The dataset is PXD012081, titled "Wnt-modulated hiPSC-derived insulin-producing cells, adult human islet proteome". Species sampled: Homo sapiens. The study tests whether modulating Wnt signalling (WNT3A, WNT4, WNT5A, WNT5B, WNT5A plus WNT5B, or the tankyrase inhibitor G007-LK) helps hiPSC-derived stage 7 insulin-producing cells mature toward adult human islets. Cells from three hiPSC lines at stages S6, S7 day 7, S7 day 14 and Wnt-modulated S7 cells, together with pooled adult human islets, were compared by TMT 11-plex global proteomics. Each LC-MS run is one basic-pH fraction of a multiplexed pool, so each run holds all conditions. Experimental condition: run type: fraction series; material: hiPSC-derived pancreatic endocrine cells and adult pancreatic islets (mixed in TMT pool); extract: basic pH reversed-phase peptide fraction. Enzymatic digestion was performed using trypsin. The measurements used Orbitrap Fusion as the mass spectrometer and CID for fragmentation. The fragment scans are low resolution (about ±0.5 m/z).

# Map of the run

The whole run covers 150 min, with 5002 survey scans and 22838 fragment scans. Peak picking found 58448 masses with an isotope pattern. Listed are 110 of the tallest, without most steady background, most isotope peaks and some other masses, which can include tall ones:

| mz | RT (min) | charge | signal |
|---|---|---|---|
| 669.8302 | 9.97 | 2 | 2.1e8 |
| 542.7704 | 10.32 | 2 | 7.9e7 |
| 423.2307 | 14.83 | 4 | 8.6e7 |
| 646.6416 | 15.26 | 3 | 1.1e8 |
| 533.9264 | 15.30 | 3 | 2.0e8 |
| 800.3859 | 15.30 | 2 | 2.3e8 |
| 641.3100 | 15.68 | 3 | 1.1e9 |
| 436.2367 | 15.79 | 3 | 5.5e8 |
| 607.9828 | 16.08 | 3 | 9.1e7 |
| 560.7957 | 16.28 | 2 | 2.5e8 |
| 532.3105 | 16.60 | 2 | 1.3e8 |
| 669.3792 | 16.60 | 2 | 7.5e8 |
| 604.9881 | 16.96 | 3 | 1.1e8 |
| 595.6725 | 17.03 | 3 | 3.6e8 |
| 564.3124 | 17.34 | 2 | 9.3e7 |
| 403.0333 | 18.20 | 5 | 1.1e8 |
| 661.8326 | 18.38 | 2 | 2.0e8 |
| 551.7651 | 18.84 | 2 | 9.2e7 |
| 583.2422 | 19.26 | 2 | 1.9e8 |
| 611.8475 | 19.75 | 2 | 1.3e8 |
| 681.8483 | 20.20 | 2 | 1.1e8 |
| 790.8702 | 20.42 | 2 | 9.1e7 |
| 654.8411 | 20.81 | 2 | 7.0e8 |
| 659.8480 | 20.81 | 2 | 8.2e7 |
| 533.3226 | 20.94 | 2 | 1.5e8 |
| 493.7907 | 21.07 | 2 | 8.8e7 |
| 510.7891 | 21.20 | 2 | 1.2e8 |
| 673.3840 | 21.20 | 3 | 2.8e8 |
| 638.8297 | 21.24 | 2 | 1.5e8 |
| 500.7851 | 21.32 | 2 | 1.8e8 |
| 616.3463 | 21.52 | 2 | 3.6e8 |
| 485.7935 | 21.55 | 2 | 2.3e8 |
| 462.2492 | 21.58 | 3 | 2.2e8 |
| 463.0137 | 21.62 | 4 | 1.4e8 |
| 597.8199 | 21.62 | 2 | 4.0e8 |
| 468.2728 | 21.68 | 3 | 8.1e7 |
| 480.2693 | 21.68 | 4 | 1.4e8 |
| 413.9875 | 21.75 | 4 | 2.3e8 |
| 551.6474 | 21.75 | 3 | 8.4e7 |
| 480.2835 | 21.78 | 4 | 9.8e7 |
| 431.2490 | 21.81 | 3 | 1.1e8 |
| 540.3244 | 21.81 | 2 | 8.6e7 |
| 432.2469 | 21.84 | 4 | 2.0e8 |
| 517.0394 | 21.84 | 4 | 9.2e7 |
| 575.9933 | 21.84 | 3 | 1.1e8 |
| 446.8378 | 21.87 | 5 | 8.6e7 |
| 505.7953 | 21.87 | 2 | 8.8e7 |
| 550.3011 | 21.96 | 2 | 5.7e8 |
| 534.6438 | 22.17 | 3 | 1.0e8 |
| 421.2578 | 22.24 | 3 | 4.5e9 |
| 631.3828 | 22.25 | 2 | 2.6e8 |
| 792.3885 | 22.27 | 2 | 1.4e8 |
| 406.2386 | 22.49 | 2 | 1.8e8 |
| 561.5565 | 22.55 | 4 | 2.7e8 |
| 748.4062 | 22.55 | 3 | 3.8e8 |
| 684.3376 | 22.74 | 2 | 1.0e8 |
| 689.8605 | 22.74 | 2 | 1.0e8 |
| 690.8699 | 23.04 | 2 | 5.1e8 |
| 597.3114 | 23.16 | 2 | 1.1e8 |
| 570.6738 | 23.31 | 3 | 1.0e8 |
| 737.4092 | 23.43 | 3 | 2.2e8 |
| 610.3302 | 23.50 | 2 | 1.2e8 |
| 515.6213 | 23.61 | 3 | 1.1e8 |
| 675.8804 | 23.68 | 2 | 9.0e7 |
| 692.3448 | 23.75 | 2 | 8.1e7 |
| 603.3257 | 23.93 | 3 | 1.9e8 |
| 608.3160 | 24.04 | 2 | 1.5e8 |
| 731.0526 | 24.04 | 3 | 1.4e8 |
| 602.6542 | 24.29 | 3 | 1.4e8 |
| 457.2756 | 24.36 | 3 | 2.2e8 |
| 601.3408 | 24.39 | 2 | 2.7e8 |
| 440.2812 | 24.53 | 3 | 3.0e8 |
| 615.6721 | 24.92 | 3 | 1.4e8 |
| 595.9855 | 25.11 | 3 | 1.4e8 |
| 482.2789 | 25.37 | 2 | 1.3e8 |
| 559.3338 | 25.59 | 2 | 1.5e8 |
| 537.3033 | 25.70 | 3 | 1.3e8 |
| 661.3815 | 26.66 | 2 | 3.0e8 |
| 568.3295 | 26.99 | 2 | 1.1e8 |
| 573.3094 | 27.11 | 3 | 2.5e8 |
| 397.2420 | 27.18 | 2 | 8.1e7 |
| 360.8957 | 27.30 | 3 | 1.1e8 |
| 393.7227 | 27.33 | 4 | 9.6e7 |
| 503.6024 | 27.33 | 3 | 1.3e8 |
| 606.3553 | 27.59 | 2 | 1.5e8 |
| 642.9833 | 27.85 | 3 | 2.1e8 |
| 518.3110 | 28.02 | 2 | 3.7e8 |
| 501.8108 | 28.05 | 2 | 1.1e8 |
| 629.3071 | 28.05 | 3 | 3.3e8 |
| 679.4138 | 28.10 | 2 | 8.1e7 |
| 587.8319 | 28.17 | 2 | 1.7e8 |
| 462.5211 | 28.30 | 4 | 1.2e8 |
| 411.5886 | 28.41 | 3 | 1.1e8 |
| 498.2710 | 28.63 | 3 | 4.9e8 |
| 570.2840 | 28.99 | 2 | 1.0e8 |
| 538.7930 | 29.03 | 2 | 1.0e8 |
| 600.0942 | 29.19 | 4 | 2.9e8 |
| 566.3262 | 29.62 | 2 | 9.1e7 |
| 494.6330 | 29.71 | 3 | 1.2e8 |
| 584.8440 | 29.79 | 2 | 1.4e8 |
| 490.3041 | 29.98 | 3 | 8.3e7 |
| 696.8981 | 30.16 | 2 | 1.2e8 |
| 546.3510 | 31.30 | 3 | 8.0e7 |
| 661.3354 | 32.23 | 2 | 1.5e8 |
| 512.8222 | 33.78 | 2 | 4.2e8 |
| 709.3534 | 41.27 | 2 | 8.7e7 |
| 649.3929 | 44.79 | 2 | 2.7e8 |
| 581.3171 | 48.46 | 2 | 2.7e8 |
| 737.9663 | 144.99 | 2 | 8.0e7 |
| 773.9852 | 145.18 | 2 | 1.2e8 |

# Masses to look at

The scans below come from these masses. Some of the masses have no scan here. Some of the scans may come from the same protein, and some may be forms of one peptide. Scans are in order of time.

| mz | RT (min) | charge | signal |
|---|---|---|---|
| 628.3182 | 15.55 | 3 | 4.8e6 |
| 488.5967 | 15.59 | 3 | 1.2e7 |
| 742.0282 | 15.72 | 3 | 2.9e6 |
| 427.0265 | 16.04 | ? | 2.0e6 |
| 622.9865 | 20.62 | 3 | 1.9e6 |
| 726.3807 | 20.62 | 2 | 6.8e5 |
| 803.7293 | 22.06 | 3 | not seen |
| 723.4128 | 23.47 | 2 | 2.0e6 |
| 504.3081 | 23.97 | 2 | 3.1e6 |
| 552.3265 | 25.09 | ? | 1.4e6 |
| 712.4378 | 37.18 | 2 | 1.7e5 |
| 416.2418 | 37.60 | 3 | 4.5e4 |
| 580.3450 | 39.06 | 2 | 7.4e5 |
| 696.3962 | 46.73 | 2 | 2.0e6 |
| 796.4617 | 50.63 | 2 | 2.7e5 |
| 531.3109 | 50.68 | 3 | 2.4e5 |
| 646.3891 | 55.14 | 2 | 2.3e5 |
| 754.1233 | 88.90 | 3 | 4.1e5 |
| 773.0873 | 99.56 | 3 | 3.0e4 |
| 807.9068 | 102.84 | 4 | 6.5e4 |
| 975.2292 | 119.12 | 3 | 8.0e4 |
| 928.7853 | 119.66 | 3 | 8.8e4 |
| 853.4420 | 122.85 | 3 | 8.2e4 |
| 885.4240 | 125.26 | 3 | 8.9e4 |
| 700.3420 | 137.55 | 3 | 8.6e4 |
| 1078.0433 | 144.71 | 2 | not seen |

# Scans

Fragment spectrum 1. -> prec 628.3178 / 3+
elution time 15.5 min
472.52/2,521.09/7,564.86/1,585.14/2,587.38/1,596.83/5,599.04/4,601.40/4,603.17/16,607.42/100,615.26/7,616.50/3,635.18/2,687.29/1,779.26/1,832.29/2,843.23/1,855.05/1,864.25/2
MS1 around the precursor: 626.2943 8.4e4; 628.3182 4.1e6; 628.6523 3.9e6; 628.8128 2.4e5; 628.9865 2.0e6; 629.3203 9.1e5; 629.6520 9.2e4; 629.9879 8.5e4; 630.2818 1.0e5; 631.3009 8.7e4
Fragment annotation:
b5	615.26
b9^2+	521.09
b11^2+	599.04
Assignment: [TMT6plex]-GAAGEPGRDGVPGGPGM[Oxidation]R
Confidence in the match: possible
Could also be: none
Protein: Collagen alpha-1(III) chain (COL3A1, P02461), if the peptide is right

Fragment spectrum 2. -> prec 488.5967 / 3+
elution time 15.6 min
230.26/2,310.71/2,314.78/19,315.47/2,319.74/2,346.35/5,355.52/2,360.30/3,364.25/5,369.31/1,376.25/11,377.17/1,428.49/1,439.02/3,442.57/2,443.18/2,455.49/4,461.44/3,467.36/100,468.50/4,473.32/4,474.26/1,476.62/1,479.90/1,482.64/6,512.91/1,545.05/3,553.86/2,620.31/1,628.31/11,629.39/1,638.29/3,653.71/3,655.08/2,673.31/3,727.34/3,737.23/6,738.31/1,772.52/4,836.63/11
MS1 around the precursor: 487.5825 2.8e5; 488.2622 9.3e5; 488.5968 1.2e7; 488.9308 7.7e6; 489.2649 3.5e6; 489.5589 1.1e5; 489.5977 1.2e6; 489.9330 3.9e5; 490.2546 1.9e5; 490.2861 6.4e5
Fragment annotation:
y1	376.25
y3	628.31
y3^2+	314.78
y4	727.34
y4^2+	364.25
b3	638.29
b4	737.23
b5	836.63
b7^2+	545.05
y2-H2O	473.32
b4-H2O^2+	360.30
y1 isotope	377.17
y2-H2O isotope	474.26
y3 isotope	629.39
b4 isotope	738.31
Assignment: [TMT6plex]-C[Carbamidomethyl]M[Oxidation]TVVHDK[TMT6plex]
Confidence in the match: confident
Could also be: none
Protein: C-Jun-amino-terminal kinase-interacting protein 4 (SPAG9, O60271)

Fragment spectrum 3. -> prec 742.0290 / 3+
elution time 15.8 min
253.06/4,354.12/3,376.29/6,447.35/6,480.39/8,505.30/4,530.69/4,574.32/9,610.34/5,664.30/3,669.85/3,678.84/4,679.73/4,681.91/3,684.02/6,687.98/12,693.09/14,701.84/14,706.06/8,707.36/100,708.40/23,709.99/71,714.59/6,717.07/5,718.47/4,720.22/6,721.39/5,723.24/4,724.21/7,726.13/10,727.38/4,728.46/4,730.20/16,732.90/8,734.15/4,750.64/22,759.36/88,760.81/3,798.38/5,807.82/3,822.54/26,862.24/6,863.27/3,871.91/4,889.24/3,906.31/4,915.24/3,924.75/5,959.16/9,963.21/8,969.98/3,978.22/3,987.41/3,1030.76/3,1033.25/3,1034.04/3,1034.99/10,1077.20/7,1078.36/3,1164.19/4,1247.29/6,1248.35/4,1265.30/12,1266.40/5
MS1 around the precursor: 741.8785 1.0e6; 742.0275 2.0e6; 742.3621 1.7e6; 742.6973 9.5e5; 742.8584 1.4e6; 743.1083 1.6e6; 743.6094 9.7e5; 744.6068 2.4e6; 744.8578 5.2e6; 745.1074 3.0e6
Fragment annotation:
y1	376.29
y2	447.35
y3	610.34
y4	707.36
y5	822.54
y6	959.16
y10^2+	681.91
b4	734.15
b5	862.24
b6	963.21
b9	1265.30
b10^2+	701.84
b11^2+	759.36
b12^2+	807.82
b13^2+	889.24
y8^2+ or b3	574.32
b10-H2O^2+ or b10-NH3^2+	693.09
b11-NH3^2+ or b11-H2O^2+	750.64
y4 isotope	708.40
b5 isotope	863.27
b9 isotope	1266.40
Assignment: [TMT6plex]-ETNC[Carbamidomethyl]QTNSTHDPYAK[TMT6plex]
Confidence in the match: confident
Could also be: none
Protein: Cytochrome P450 4X1 (CYP4X1, Q8N118)

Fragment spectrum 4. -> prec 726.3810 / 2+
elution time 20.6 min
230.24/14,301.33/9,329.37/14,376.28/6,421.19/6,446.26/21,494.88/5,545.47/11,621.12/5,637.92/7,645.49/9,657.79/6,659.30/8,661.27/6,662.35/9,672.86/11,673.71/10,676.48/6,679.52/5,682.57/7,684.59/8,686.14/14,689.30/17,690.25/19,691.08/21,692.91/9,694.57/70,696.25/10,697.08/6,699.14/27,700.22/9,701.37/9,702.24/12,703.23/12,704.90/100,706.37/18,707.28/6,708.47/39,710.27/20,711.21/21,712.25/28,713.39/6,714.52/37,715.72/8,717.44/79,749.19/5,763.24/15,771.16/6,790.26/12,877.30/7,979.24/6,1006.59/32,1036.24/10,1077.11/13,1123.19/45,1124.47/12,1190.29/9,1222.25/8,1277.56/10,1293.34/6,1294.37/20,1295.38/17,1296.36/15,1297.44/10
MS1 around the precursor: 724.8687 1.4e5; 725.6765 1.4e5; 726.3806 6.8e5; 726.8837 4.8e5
Fragment annotation:
y4	446.26
y6	662.35
y7	763.24
y9	979.24
y10	1036.24
y11	1123.19
b1	329.37
b5	689.30
b6	790.26
b7	877.30
b8	1006.59
b11	1277.56
a1	301.33
a5	661.27
precursor-H2O^2+	717.44
Assignment: [TMT6plex]-VSGSETSEALSR
Confidence in the match: confident
Could also be: none
Protein: Fatty acid synthase (FASN, P49327)

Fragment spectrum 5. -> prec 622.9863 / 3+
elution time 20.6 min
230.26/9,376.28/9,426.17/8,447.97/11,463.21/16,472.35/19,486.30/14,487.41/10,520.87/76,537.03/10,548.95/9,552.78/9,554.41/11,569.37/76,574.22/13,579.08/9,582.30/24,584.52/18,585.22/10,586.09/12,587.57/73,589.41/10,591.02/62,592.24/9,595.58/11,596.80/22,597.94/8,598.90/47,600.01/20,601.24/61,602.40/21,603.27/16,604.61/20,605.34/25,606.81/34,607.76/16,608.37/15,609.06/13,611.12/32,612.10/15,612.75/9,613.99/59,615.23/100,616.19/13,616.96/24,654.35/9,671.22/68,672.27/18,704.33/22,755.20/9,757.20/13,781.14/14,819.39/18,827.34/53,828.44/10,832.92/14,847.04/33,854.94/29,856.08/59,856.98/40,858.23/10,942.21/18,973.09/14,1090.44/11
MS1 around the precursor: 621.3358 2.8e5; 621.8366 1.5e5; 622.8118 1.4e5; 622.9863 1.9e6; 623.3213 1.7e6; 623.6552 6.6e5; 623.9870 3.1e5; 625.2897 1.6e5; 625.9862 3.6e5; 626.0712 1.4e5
Fragment annotation:
y6	574.22
y7	671.22
y9	827.34
y10	942.21
y16^2+	755.20
b4	486.30
b5	615.23
b9^2+	520.87
b11^2+	598.90
b14^2+	704.33
b17^2+	847.04
precursor-H2O^3+	616.96
b5 isotope	616.19
y7 isotope	672.27
y9 isotope	828.44
Assignment: [TMT6plex]-GAAGEPGRDGVPGGPGMR
Confidence in the match: confident
Could also be: none
Protein: Collagen alpha-1(III) chain (COL3A1, P02461)

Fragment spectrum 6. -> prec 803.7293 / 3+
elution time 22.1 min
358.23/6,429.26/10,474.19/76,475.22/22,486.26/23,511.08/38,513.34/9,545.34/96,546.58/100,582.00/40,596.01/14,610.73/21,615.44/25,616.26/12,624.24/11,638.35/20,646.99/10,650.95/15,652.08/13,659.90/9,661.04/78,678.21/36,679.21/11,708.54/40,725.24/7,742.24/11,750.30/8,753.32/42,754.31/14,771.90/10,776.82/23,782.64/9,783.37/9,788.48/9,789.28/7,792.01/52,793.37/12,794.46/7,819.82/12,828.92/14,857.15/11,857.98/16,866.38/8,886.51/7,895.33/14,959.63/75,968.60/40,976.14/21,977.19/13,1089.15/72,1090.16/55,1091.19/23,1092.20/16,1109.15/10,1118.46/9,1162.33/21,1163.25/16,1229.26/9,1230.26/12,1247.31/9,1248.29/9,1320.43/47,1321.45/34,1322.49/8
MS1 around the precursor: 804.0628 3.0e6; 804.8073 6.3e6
Fragment annotation:
y4	474.19
y6	678.21
y9	976.14
y10	1089.15
y10^2+	545.34
y12	1247.31
y12^2+	624.24
y17^2+	828.92
b2	358.23
b4	486.26
b7	753.32
b12	1162.33
b12^2+	582.00
b14	1320.43
b18^2+	866.38
b20^2+	968.60
y17-H2O^2+	819.82
b17-H2O^2+	793.37
a7	725.24
b14^2+ or y6-NH3	661.04
y18^2+ or b18-H2O^2+	857.15
y4 isotope	475.22
y6 isotope	679.21
b7 isotope	754.31
y9 isotope	977.19
y10 isotope	1090.16
b12 isotope	1163.25
b14 isotope	1321.45
Assignment: [TMT6plex]-GAAGPP[Oxidation]GPP[Oxidation]GAAGTP[Oxidation]GLQGM[Oxidation]P[Oxidation]GER
Confidence in the match: likely
Could also be: none
Protein: Collagen alpha-1(III) chain (COL3A1, P02461), if the peptide is right

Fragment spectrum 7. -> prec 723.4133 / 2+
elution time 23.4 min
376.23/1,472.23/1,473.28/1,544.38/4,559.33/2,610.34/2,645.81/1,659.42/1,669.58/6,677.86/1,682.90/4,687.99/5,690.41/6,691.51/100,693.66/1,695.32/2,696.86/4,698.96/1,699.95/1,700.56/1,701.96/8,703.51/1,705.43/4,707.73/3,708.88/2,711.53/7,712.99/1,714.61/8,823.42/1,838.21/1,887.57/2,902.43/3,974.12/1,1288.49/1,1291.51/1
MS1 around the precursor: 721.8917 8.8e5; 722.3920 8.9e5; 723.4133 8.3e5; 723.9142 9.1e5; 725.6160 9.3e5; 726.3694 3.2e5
Fragment annotation:
y1	376.23
y3	544.38
y6	887.57
b2	472.23
b3	559.33
b6	902.43
precursor-H2O^2+	714.61
Assignment: [TMT6plex]-NQSPM[Oxidation]VPAK[TMT6plex]
Confidence in the match: probable
Could also be: none
Protein: Microtubule-associated protein 6 (MAP6, Q96JE9)

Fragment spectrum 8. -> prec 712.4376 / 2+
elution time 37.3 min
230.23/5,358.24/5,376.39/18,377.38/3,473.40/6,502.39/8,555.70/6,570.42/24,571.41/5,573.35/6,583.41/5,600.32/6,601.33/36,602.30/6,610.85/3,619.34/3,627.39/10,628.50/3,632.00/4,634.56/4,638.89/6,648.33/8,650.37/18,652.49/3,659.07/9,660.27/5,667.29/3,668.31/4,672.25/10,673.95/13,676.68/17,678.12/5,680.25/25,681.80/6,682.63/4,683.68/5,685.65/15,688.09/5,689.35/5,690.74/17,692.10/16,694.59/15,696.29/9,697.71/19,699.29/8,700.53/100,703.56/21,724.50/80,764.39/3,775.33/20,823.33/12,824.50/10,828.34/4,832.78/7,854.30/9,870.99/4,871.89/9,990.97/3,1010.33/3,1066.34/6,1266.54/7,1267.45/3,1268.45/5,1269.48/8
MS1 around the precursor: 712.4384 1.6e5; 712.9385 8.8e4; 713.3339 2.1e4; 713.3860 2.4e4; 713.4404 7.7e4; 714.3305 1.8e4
Fragment annotation:
y1	376.39
y2	473.40
y3	570.42
y4	627.39
y5	724.50
y6	823.33
b3	502.39
b4	601.33
b5	700.53
b7	854.30
b4-H2O	583.41
a4	573.35
precursor-H2O^2+	703.56
y1 isotope	377.38
y3 isotope	571.41
b4 isotope	602.30
y4 isotope	628.50
Assignment: [TMT6plex]-QGSVVPGPPK[TMT6plex]
Confidence in the match: confident
Could also be: none
Protein: Microtubule-associated protein 6 (MAP6, Q96JE9)

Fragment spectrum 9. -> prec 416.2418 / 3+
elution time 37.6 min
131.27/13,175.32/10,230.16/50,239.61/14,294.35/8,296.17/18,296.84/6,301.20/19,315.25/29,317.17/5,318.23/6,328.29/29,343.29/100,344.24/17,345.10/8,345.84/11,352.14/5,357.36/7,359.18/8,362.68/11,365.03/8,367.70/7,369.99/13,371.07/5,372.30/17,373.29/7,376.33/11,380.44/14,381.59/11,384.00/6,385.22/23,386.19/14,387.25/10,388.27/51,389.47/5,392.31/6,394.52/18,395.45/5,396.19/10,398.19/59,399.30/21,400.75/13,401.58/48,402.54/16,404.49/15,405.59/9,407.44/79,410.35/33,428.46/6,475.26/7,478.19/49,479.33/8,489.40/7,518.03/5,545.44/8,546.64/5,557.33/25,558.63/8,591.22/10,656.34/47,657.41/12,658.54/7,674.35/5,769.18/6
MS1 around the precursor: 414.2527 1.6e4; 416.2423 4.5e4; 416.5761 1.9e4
Fragment annotation:
y4	407.44
y5	478.19
y5^2+	239.61
y6	591.22
y6^2+	296.17
y7^2+	345.84
b2	428.46
b3	557.33
b4	656.34
b5^2+	385.22
b8^2+	518.03
b5-H2O^2+	376.33
a1	301.20
y5 isotope	479.33
b4 isotope	657.41
Assignment: [TMT6plex]-VVEVLAGHGH
Confidence in the match: confident
Could also be: none
Protein: Fatty acid synthase (FASN, P49327)

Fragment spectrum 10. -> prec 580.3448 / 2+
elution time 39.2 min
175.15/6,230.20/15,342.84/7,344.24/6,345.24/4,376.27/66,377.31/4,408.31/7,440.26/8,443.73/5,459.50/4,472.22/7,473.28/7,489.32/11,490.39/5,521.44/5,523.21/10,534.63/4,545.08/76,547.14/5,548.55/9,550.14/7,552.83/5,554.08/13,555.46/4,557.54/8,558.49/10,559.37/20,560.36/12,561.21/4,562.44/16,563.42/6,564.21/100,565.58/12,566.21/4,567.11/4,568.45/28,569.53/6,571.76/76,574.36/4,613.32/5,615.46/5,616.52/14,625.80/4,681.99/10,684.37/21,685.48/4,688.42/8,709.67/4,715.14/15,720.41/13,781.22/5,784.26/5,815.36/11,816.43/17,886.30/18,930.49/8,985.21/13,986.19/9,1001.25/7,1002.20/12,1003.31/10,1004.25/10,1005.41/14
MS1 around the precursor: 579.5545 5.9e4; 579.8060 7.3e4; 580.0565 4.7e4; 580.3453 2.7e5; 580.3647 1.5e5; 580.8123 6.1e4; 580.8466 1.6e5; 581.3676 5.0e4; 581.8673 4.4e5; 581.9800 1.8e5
Fragment annotation:
y1	175.15
y6	688.42
y8	816.43
b1	344.24
b3	472.22
b5	684.37
b6	815.36
b7	886.30
precursor-H2O^2+	571.76
b5 isotope	685.48
Assignment: [TMT6plex]-NGAVIMAVR
Confidence in the match: confident
Could also be: none
Protein: Peroxiredoxin-like 2A (PRXL2A, Q9BRX8)

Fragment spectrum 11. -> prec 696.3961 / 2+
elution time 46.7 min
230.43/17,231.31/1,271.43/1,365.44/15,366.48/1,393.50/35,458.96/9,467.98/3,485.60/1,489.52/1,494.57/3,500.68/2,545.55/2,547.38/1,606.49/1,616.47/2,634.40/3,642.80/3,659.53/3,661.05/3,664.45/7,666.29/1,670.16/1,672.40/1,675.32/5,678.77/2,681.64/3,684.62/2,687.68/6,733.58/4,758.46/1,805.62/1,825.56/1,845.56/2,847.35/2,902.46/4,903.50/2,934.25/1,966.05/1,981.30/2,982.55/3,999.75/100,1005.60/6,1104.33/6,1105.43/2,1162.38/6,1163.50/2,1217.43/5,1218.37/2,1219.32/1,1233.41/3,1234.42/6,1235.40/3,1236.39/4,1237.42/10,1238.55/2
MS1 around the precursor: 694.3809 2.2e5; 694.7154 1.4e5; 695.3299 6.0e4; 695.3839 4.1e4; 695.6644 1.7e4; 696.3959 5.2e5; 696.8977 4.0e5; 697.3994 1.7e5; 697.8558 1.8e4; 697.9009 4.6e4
Fragment annotation:
y6	659.53
y8	845.56
y9	902.46
y10	999.75
b1	393.50
b4	634.40
b5	733.58
b6	847.35
b8	1005.60
y10-NH3	982.55
a1	365.44
precursor-H2O^2+	687.68
y9 isotope	903.50
Assignment: [TMT6plex]-YPGSVNSAVLR
Confidence in the match: confident
Could also be: none
Protein: Neurofascin (NFASC, O94856)

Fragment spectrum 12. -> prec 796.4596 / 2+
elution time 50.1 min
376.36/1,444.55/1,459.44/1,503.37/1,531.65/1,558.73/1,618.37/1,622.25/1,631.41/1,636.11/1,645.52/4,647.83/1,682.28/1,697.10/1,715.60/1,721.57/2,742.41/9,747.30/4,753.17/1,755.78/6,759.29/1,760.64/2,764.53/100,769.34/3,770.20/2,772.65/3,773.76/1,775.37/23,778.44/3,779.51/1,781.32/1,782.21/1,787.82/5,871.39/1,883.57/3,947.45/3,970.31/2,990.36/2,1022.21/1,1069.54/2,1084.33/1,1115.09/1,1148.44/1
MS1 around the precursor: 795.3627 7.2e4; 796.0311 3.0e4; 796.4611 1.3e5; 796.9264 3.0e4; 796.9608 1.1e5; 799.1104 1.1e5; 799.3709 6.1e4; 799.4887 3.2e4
Fragment annotation:
y6	947.45
b4	645.52
b5	742.41
b8	1069.54
Assignment: [TMT6plex]-TISNPEVVM[Oxidation]K[TMT6plex]
Confidence in the match: probable
Could also be: none
Protein: Afadin (AFDN, P55196)

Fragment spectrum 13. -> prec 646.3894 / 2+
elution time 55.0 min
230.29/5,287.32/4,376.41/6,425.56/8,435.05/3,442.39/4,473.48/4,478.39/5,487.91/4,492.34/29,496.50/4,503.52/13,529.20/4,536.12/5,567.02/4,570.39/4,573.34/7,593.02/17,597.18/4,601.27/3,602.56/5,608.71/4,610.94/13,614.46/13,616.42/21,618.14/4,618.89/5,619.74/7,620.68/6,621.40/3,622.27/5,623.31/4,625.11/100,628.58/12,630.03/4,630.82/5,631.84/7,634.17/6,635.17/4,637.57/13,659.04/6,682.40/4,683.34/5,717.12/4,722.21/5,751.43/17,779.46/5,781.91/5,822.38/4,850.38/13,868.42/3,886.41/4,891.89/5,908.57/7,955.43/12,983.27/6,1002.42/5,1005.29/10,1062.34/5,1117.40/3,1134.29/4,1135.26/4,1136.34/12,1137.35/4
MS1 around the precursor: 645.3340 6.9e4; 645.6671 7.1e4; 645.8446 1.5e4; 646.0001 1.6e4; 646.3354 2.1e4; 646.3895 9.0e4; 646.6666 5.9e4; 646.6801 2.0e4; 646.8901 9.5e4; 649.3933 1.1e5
Fragment annotation:
y4	442.39
y6	570.39
y10	908.57
y11	1005.29
y11^2+	503.52
b6	722.21
b7	779.46
b8	850.38
a7	751.43
precursor-H2O^2+	637.57
Assignment: [TMT6plex]-GPPGLAGAPGLR
Confidence in the match: probable
Could also be: none
Protein: Collagen alpha-1(III) chain (COL3A1, P02461)

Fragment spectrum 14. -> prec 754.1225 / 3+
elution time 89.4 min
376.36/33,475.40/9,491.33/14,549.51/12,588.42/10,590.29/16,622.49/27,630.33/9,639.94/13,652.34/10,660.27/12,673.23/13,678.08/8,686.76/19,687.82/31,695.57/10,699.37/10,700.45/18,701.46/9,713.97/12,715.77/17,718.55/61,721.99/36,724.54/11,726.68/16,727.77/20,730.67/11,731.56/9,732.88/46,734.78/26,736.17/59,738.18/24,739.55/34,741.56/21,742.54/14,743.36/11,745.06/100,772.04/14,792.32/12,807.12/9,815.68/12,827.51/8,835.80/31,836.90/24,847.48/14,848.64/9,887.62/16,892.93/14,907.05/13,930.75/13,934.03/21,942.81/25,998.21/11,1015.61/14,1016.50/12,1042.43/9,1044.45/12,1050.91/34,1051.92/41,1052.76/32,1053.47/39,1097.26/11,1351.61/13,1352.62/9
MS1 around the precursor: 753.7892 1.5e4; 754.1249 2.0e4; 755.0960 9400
Fragment annotation: nothing assigned
Assignment: unknown

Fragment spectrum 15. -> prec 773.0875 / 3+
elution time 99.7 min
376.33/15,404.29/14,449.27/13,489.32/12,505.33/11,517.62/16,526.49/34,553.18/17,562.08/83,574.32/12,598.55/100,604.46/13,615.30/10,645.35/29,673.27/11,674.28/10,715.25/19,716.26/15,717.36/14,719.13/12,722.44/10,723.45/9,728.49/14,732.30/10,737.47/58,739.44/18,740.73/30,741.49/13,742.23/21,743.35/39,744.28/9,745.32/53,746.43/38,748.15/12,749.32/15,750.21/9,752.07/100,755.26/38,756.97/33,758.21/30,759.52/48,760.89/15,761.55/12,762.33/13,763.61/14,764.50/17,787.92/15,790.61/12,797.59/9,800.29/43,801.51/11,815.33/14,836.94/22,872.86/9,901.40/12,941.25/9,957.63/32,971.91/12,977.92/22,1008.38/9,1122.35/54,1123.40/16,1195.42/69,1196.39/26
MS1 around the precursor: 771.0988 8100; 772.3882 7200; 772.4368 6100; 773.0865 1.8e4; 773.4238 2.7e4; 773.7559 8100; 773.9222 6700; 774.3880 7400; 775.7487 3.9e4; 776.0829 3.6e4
Fragment annotation:
y6	574.32
y7	645.35
y9	815.33
y13	1195.42
y13^2+	598.55
y17^2+	759.52
y18^2+	787.92
b5	615.30
b6	743.35
b7	800.29
b11	1122.35
b15^2+	752.07
b17^2+	836.94
b20^2+	957.63
y11-NH3 or b21^2+	1008.38
b6 isotope	744.28
b11 isotope	1123.40
y13 isotope	1196.39
Assignment: [TMT6plex]-GSP[Oxidation]GAQGPPGAP[Oxidation]GPLGIAGITGAR
Confidence in the match: unlikely
Could also be: none
Protein: Collagen alpha-1(III) chain (COL3A1, P02461), if the peptide is right

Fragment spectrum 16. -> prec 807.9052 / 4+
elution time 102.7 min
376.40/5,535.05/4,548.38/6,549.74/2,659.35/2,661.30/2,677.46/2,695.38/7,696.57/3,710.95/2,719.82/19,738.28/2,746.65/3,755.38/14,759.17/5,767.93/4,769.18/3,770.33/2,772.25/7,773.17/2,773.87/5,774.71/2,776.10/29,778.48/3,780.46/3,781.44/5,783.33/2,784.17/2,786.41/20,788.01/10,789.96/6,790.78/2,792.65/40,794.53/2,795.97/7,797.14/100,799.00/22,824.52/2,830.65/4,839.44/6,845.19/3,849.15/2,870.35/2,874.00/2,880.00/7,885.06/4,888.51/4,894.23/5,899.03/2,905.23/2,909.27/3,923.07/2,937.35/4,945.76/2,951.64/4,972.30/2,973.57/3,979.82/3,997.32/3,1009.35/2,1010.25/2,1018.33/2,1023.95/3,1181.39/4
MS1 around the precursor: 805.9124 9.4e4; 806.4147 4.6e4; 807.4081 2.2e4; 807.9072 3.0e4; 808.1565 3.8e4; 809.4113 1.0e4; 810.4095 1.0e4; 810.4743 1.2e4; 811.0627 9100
Fragment annotation: nothing assigned
Assignment: not identified

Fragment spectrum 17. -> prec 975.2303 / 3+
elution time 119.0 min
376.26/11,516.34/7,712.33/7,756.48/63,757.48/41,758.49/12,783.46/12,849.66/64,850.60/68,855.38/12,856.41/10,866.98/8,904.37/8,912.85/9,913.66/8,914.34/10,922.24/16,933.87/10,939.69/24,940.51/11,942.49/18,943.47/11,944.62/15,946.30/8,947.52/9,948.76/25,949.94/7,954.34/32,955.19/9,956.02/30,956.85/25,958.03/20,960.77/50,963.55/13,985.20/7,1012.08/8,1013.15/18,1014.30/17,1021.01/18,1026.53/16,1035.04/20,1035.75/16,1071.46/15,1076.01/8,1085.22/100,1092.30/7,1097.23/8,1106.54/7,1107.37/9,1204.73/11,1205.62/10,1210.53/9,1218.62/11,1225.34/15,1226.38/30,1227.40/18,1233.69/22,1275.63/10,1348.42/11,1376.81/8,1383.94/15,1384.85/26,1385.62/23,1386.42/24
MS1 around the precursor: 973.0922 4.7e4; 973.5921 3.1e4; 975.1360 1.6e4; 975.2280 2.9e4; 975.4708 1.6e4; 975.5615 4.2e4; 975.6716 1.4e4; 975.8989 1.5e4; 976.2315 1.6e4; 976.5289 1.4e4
Fragment annotation:
y5	756.48
y6	855.38
y7	954.34
y10	1226.38
y14^2+	956.02
y17^2+	1106.54
y19^2+	1204.73
b5	712.33
b8	1013.15
b10	1225.34
b16^2+	1035.04
y17-H2O^2+	1097.23
b9-H2O	1092.30
b13-H2O^2+	904.37
y12^2+ or b12^2+	849.66
y7 isotope	955.19
y10 isotope	1227.40
Assignment: [TMT6plex]-TQGPVATEPDK[TMT6plex]DQGSVVPGLLK[TMT6plex]
Confidence in the match: confident
Could also be: none
Protein: Microtubule-associated protein 6 (MAP6, Q96JE9)

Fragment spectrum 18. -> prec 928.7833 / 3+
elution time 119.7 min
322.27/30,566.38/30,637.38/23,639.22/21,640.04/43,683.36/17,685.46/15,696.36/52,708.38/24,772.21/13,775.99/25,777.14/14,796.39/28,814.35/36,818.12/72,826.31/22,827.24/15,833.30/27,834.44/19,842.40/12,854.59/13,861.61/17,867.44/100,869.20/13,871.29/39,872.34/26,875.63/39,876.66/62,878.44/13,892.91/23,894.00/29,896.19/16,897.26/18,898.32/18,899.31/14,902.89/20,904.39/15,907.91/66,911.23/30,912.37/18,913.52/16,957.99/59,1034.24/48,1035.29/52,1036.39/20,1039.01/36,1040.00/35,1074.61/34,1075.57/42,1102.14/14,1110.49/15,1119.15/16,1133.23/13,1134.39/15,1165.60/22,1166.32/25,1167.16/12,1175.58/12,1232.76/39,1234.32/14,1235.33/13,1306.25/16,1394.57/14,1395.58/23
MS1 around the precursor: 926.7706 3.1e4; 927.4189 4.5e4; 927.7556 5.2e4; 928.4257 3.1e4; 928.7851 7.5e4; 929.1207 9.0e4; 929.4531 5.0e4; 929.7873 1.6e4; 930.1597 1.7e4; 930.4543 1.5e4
Fragment annotation:
y2	322.27
y5	637.38
y6	708.38
y7	871.29
y8	1034.24
y11	1394.57
y19^2+	1110.49
b3	566.38
b10^2+	639.22
b11^2+	696.36
b12^2+	775.99
b13^2+	826.31
b14^2+	875.63
b16^2+	1039.01
b17^2+	1074.61
y7 isotope	872.34
Assignment: [TMT6plex]-HAQPTC[Carbamidomethyl]PGAQLC[Carbamidomethyl]TVYYASLN[Deamidated]FR
Confidence in the match: probable
Could also be: none
Protein: Fatty acid synthase (FASN, P49327)

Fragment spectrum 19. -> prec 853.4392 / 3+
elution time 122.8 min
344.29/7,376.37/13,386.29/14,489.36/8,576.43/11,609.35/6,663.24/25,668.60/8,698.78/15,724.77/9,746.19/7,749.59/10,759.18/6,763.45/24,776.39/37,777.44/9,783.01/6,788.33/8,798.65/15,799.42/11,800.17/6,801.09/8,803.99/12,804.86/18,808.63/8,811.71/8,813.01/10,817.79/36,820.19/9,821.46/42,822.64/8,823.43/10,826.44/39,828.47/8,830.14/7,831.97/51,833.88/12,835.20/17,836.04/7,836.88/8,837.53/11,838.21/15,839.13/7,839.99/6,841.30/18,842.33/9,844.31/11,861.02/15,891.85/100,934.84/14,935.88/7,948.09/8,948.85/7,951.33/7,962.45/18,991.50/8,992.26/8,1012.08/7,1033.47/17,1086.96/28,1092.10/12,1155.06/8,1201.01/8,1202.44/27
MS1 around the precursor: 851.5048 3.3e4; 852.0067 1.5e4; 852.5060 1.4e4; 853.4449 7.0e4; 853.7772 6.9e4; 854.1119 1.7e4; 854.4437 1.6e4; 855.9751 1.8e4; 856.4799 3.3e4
Fragment annotation:
y1	376.37
y2	489.36
y3	576.43
y4	663.24
y5	776.39
y7	962.45
y8	1033.47
y12^2+	804.86
y13^2+	861.02
y14^2+	934.84
y17^2+	1086.96
b1	386.29
b5	838.21
b6	951.33
b9^2+	698.78
b10^2+	763.45
b11^2+	798.65
b13^2+	891.85
b15^2+	992.26
b17^2+	1092.10
y5 isotope	777.44
b5 isotope	839.13
Assignment: [TMT6plex]-RPGC[Trioxidation]FLC[Carbamidomethyl]REEAADLSSLK[TMT6plex]
Confidence in the match: probable
Could also be: none
Protein: Peroxiredoxin-like 2A (PRXL2A, Q9BRX8)

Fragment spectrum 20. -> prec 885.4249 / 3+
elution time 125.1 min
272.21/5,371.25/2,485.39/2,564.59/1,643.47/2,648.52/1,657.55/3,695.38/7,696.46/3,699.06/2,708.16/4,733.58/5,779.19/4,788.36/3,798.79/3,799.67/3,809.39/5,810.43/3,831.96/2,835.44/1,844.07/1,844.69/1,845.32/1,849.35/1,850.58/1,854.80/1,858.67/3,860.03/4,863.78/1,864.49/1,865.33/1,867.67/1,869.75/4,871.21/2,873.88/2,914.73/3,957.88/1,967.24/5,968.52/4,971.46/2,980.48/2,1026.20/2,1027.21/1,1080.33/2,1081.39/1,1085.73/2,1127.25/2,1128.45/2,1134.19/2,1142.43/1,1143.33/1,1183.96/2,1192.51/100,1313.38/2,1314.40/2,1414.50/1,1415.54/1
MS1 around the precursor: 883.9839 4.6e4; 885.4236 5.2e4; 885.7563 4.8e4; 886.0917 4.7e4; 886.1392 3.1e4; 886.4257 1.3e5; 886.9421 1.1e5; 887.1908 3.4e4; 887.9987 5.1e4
Fragment annotation:
y2	272.21
y6	695.38
y7	809.39
b9	1313.38
b19^2+	1192.51
y6 isotope	696.46
y7 isotope	810.43
b9 isotope	1314.40
Assignment: [TMT6plex]-VFC[Carbamidomethyl]NM[Oxidation]ETGETC[Carbamidomethyl]ISANPLNVPR
Confidence in the match: probable
Could also be: none
Protein: Collagen alpha-1(III) chain (COL3A1, P02461)

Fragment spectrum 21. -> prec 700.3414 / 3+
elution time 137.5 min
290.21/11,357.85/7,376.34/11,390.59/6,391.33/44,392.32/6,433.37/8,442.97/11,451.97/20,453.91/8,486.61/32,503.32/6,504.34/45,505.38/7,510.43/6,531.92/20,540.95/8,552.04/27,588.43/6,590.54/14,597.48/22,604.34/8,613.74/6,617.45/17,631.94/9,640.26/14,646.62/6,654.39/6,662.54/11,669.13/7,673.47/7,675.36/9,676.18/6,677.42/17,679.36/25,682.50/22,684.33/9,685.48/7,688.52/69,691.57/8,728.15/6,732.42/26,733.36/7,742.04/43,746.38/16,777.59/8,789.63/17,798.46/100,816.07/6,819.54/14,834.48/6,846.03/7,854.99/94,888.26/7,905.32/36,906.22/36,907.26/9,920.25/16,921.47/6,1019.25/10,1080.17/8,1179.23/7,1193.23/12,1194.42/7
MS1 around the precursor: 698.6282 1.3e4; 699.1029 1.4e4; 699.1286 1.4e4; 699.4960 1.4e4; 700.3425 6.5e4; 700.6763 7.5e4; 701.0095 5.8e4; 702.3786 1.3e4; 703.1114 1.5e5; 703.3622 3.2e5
Fragment annotation:
y2	290.21
y3	391.33
y4	504.34
y5	617.45
y6	746.38
y7^2+	453.91
y8^2+	510.43
y9^2+	590.54
y11^2+	684.33
b2	503.32
b3	604.34
b4	732.42
b5	819.54
b7^2+	540.95
b8^2+	597.48
b9^2+	677.42
b10^2+	742.04
b11^2+	798.46
b12^2+	854.99
b13^2+	905.32
y10-H2O^2+	631.94
y11-H2O^2+	675.36
b7-H2O^2+	531.92
b8-H2O^2+	588.43
b11-H2O^2+	789.63
b12-H2O^2+	846.03
y3 isotope	392.32
y4 isotope	505.38
b4 isotope	733.36
Assignment: [TMT6plex]-C[Carbamidomethyl]LTQSTC[Carbamidomethyl]LC[Carbamidomethyl]ELLTDR
Confidence in the match: confident
Could also be: none
Protein: FHF complex subunit HOOK interacting protein 2A (FHIP2A, Q5W0V3)

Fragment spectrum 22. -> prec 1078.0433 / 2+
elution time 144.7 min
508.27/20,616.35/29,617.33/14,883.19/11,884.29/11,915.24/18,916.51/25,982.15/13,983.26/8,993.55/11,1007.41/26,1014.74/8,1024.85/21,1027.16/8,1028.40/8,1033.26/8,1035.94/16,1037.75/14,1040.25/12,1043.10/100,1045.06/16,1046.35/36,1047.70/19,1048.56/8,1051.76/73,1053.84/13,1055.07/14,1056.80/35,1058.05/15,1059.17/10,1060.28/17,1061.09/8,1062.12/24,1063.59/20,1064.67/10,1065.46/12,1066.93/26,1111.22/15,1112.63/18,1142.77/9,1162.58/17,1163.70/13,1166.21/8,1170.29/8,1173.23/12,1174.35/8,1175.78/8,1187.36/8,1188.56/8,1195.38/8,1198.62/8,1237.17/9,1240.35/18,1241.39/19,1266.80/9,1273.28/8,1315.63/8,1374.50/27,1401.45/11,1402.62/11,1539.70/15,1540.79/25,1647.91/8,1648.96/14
Fragment annotation:
y6	616.35
y15	1647.91
b2	508.27
b11	1539.70
y6 isotope	617.33
Assignment: [TMT6plex]-YDFVEVEEPSDGTILGR
Confidence in the match: probable
Could also be: none
Protein: Platelet-derived growth factor C (PDGFC, Q9NRA1)

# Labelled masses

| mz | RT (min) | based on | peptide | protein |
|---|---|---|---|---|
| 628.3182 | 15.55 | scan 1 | [TMT6plex]-GAAGEPGRDGVPGGPGM[Oxidation]R (uncertain) | COL3A1, if the peptide is right |
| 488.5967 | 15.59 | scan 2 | [TMT6plex]-C[Carbamidomethyl]M[Oxidation]TVVHDK[TMT6plex] | SPAG9 |
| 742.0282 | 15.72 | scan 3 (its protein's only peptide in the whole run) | [TMT6plex]-ETNC[Carbamidomethyl]QTNSTHDPYAK[TMT6plex] | CYP4X1 (rests on one peptide) |
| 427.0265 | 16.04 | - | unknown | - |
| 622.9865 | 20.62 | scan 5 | [TMT6plex]-GAAGEPGRDGVPGGPGMR | COL3A1 |
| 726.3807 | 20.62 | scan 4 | [TMT6plex]-VSGSETSEALSR | FASN |
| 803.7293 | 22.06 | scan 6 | [TMT6plex]-GAAGPP[Oxidation]GPP[Oxidation]GAAGTP[Oxidation]GLQGM[Oxidation]P[Oxidation]GER (uncertain) | COL3A1, if the peptide is right |
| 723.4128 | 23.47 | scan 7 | [TMT6plex]-NQSPM[Oxidation]VPAK[TMT6plex] | MAP6 |
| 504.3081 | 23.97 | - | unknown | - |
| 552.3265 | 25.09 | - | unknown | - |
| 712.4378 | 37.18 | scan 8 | [TMT6plex]-QGSVVPGPPK[TMT6plex] | MAP6 |
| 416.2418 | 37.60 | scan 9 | [TMT6plex]-VVEVLAGHGH | FASN |
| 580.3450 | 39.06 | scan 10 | [TMT6plex]-NGAVIMAVR | PRXL2A |
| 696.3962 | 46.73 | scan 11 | [TMT6plex]-YPGSVNSAVLR | NFASC |
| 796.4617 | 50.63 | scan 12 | [TMT6plex]-TISNPEVVM[Oxidation]K[TMT6plex] | AFDN |
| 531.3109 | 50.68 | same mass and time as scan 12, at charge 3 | [TMT6plex]-TISNPEVVM[Oxidation]K[TMT6plex] | AFDN |
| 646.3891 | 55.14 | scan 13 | [TMT6plex]-GPPGLAGAPGLR | COL3A1 |
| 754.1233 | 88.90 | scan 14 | unknown | - |
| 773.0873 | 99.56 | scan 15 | [TMT6plex]-GSP[Oxidation]GAQGPPGAP[Oxidation]GPLGIAGITGAR (only a guess) | COL3A1, if the peptide is right |
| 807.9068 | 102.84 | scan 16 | unknown | - |
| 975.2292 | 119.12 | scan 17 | [TMT6plex]-TQGPVATEPDK[TMT6plex]DQGSVVPGLLK[TMT6plex] | MAP6 |
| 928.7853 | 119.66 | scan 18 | [TMT6plex]-HAQPTC[Carbamidomethyl]PGAQLC[Carbamidomethyl]TVYYASLN[Deamidated]FR | FASN |
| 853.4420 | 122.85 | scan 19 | [TMT6plex]-RPGC[Trioxidation]FLC[Carbamidomethyl]REEAADLSSLK[TMT6plex] | PRXL2A |
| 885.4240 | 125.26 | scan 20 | [TMT6plex]-VFC[Carbamidomethyl]NM[Oxidation]ETGETC[Carbamidomethyl]ISANPLNVPR | COL3A1 |
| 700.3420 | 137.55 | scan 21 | [TMT6plex]-C[Carbamidomethyl]LTQSTC[Carbamidomethyl]LC[Carbamidomethyl]ELLTDR | FHIP2A |
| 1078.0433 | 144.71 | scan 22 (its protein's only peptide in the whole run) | [TMT6plex]-YDFVEVEEPSDGTILGR | PDGFC (rests on one peptide) |

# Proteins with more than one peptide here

- Scans 4, 9 and 18: 3 peptides of Fatty acid synthase (FASN, P49327). These scans cover residues 111-122, 1242-1251 and 1553-1574 of its 2511 residues.
- Scans 5, 13 and 20: 3 peptides of Collagen alpha-1(III) chain (COL3A1, P02461). These scans cover residues 519-536, 684-695 and 1292-1312 of its 1466 residues. Scans 1, 6 and 15 may belong here too.
- Scans 7, 8 and 17: 3 peptides of Microtubule-associated protein 6 (MAP6, Q96JE9). These scans cover residues 451-472, 485-494 and 539-547 of its 813 residues.
- Scans 10 and 19: 2 peptides of Peroxiredoxin-like 2A (PRXL2A, Q9BRX8). These scans cover residues 73-99 of its 229 residues.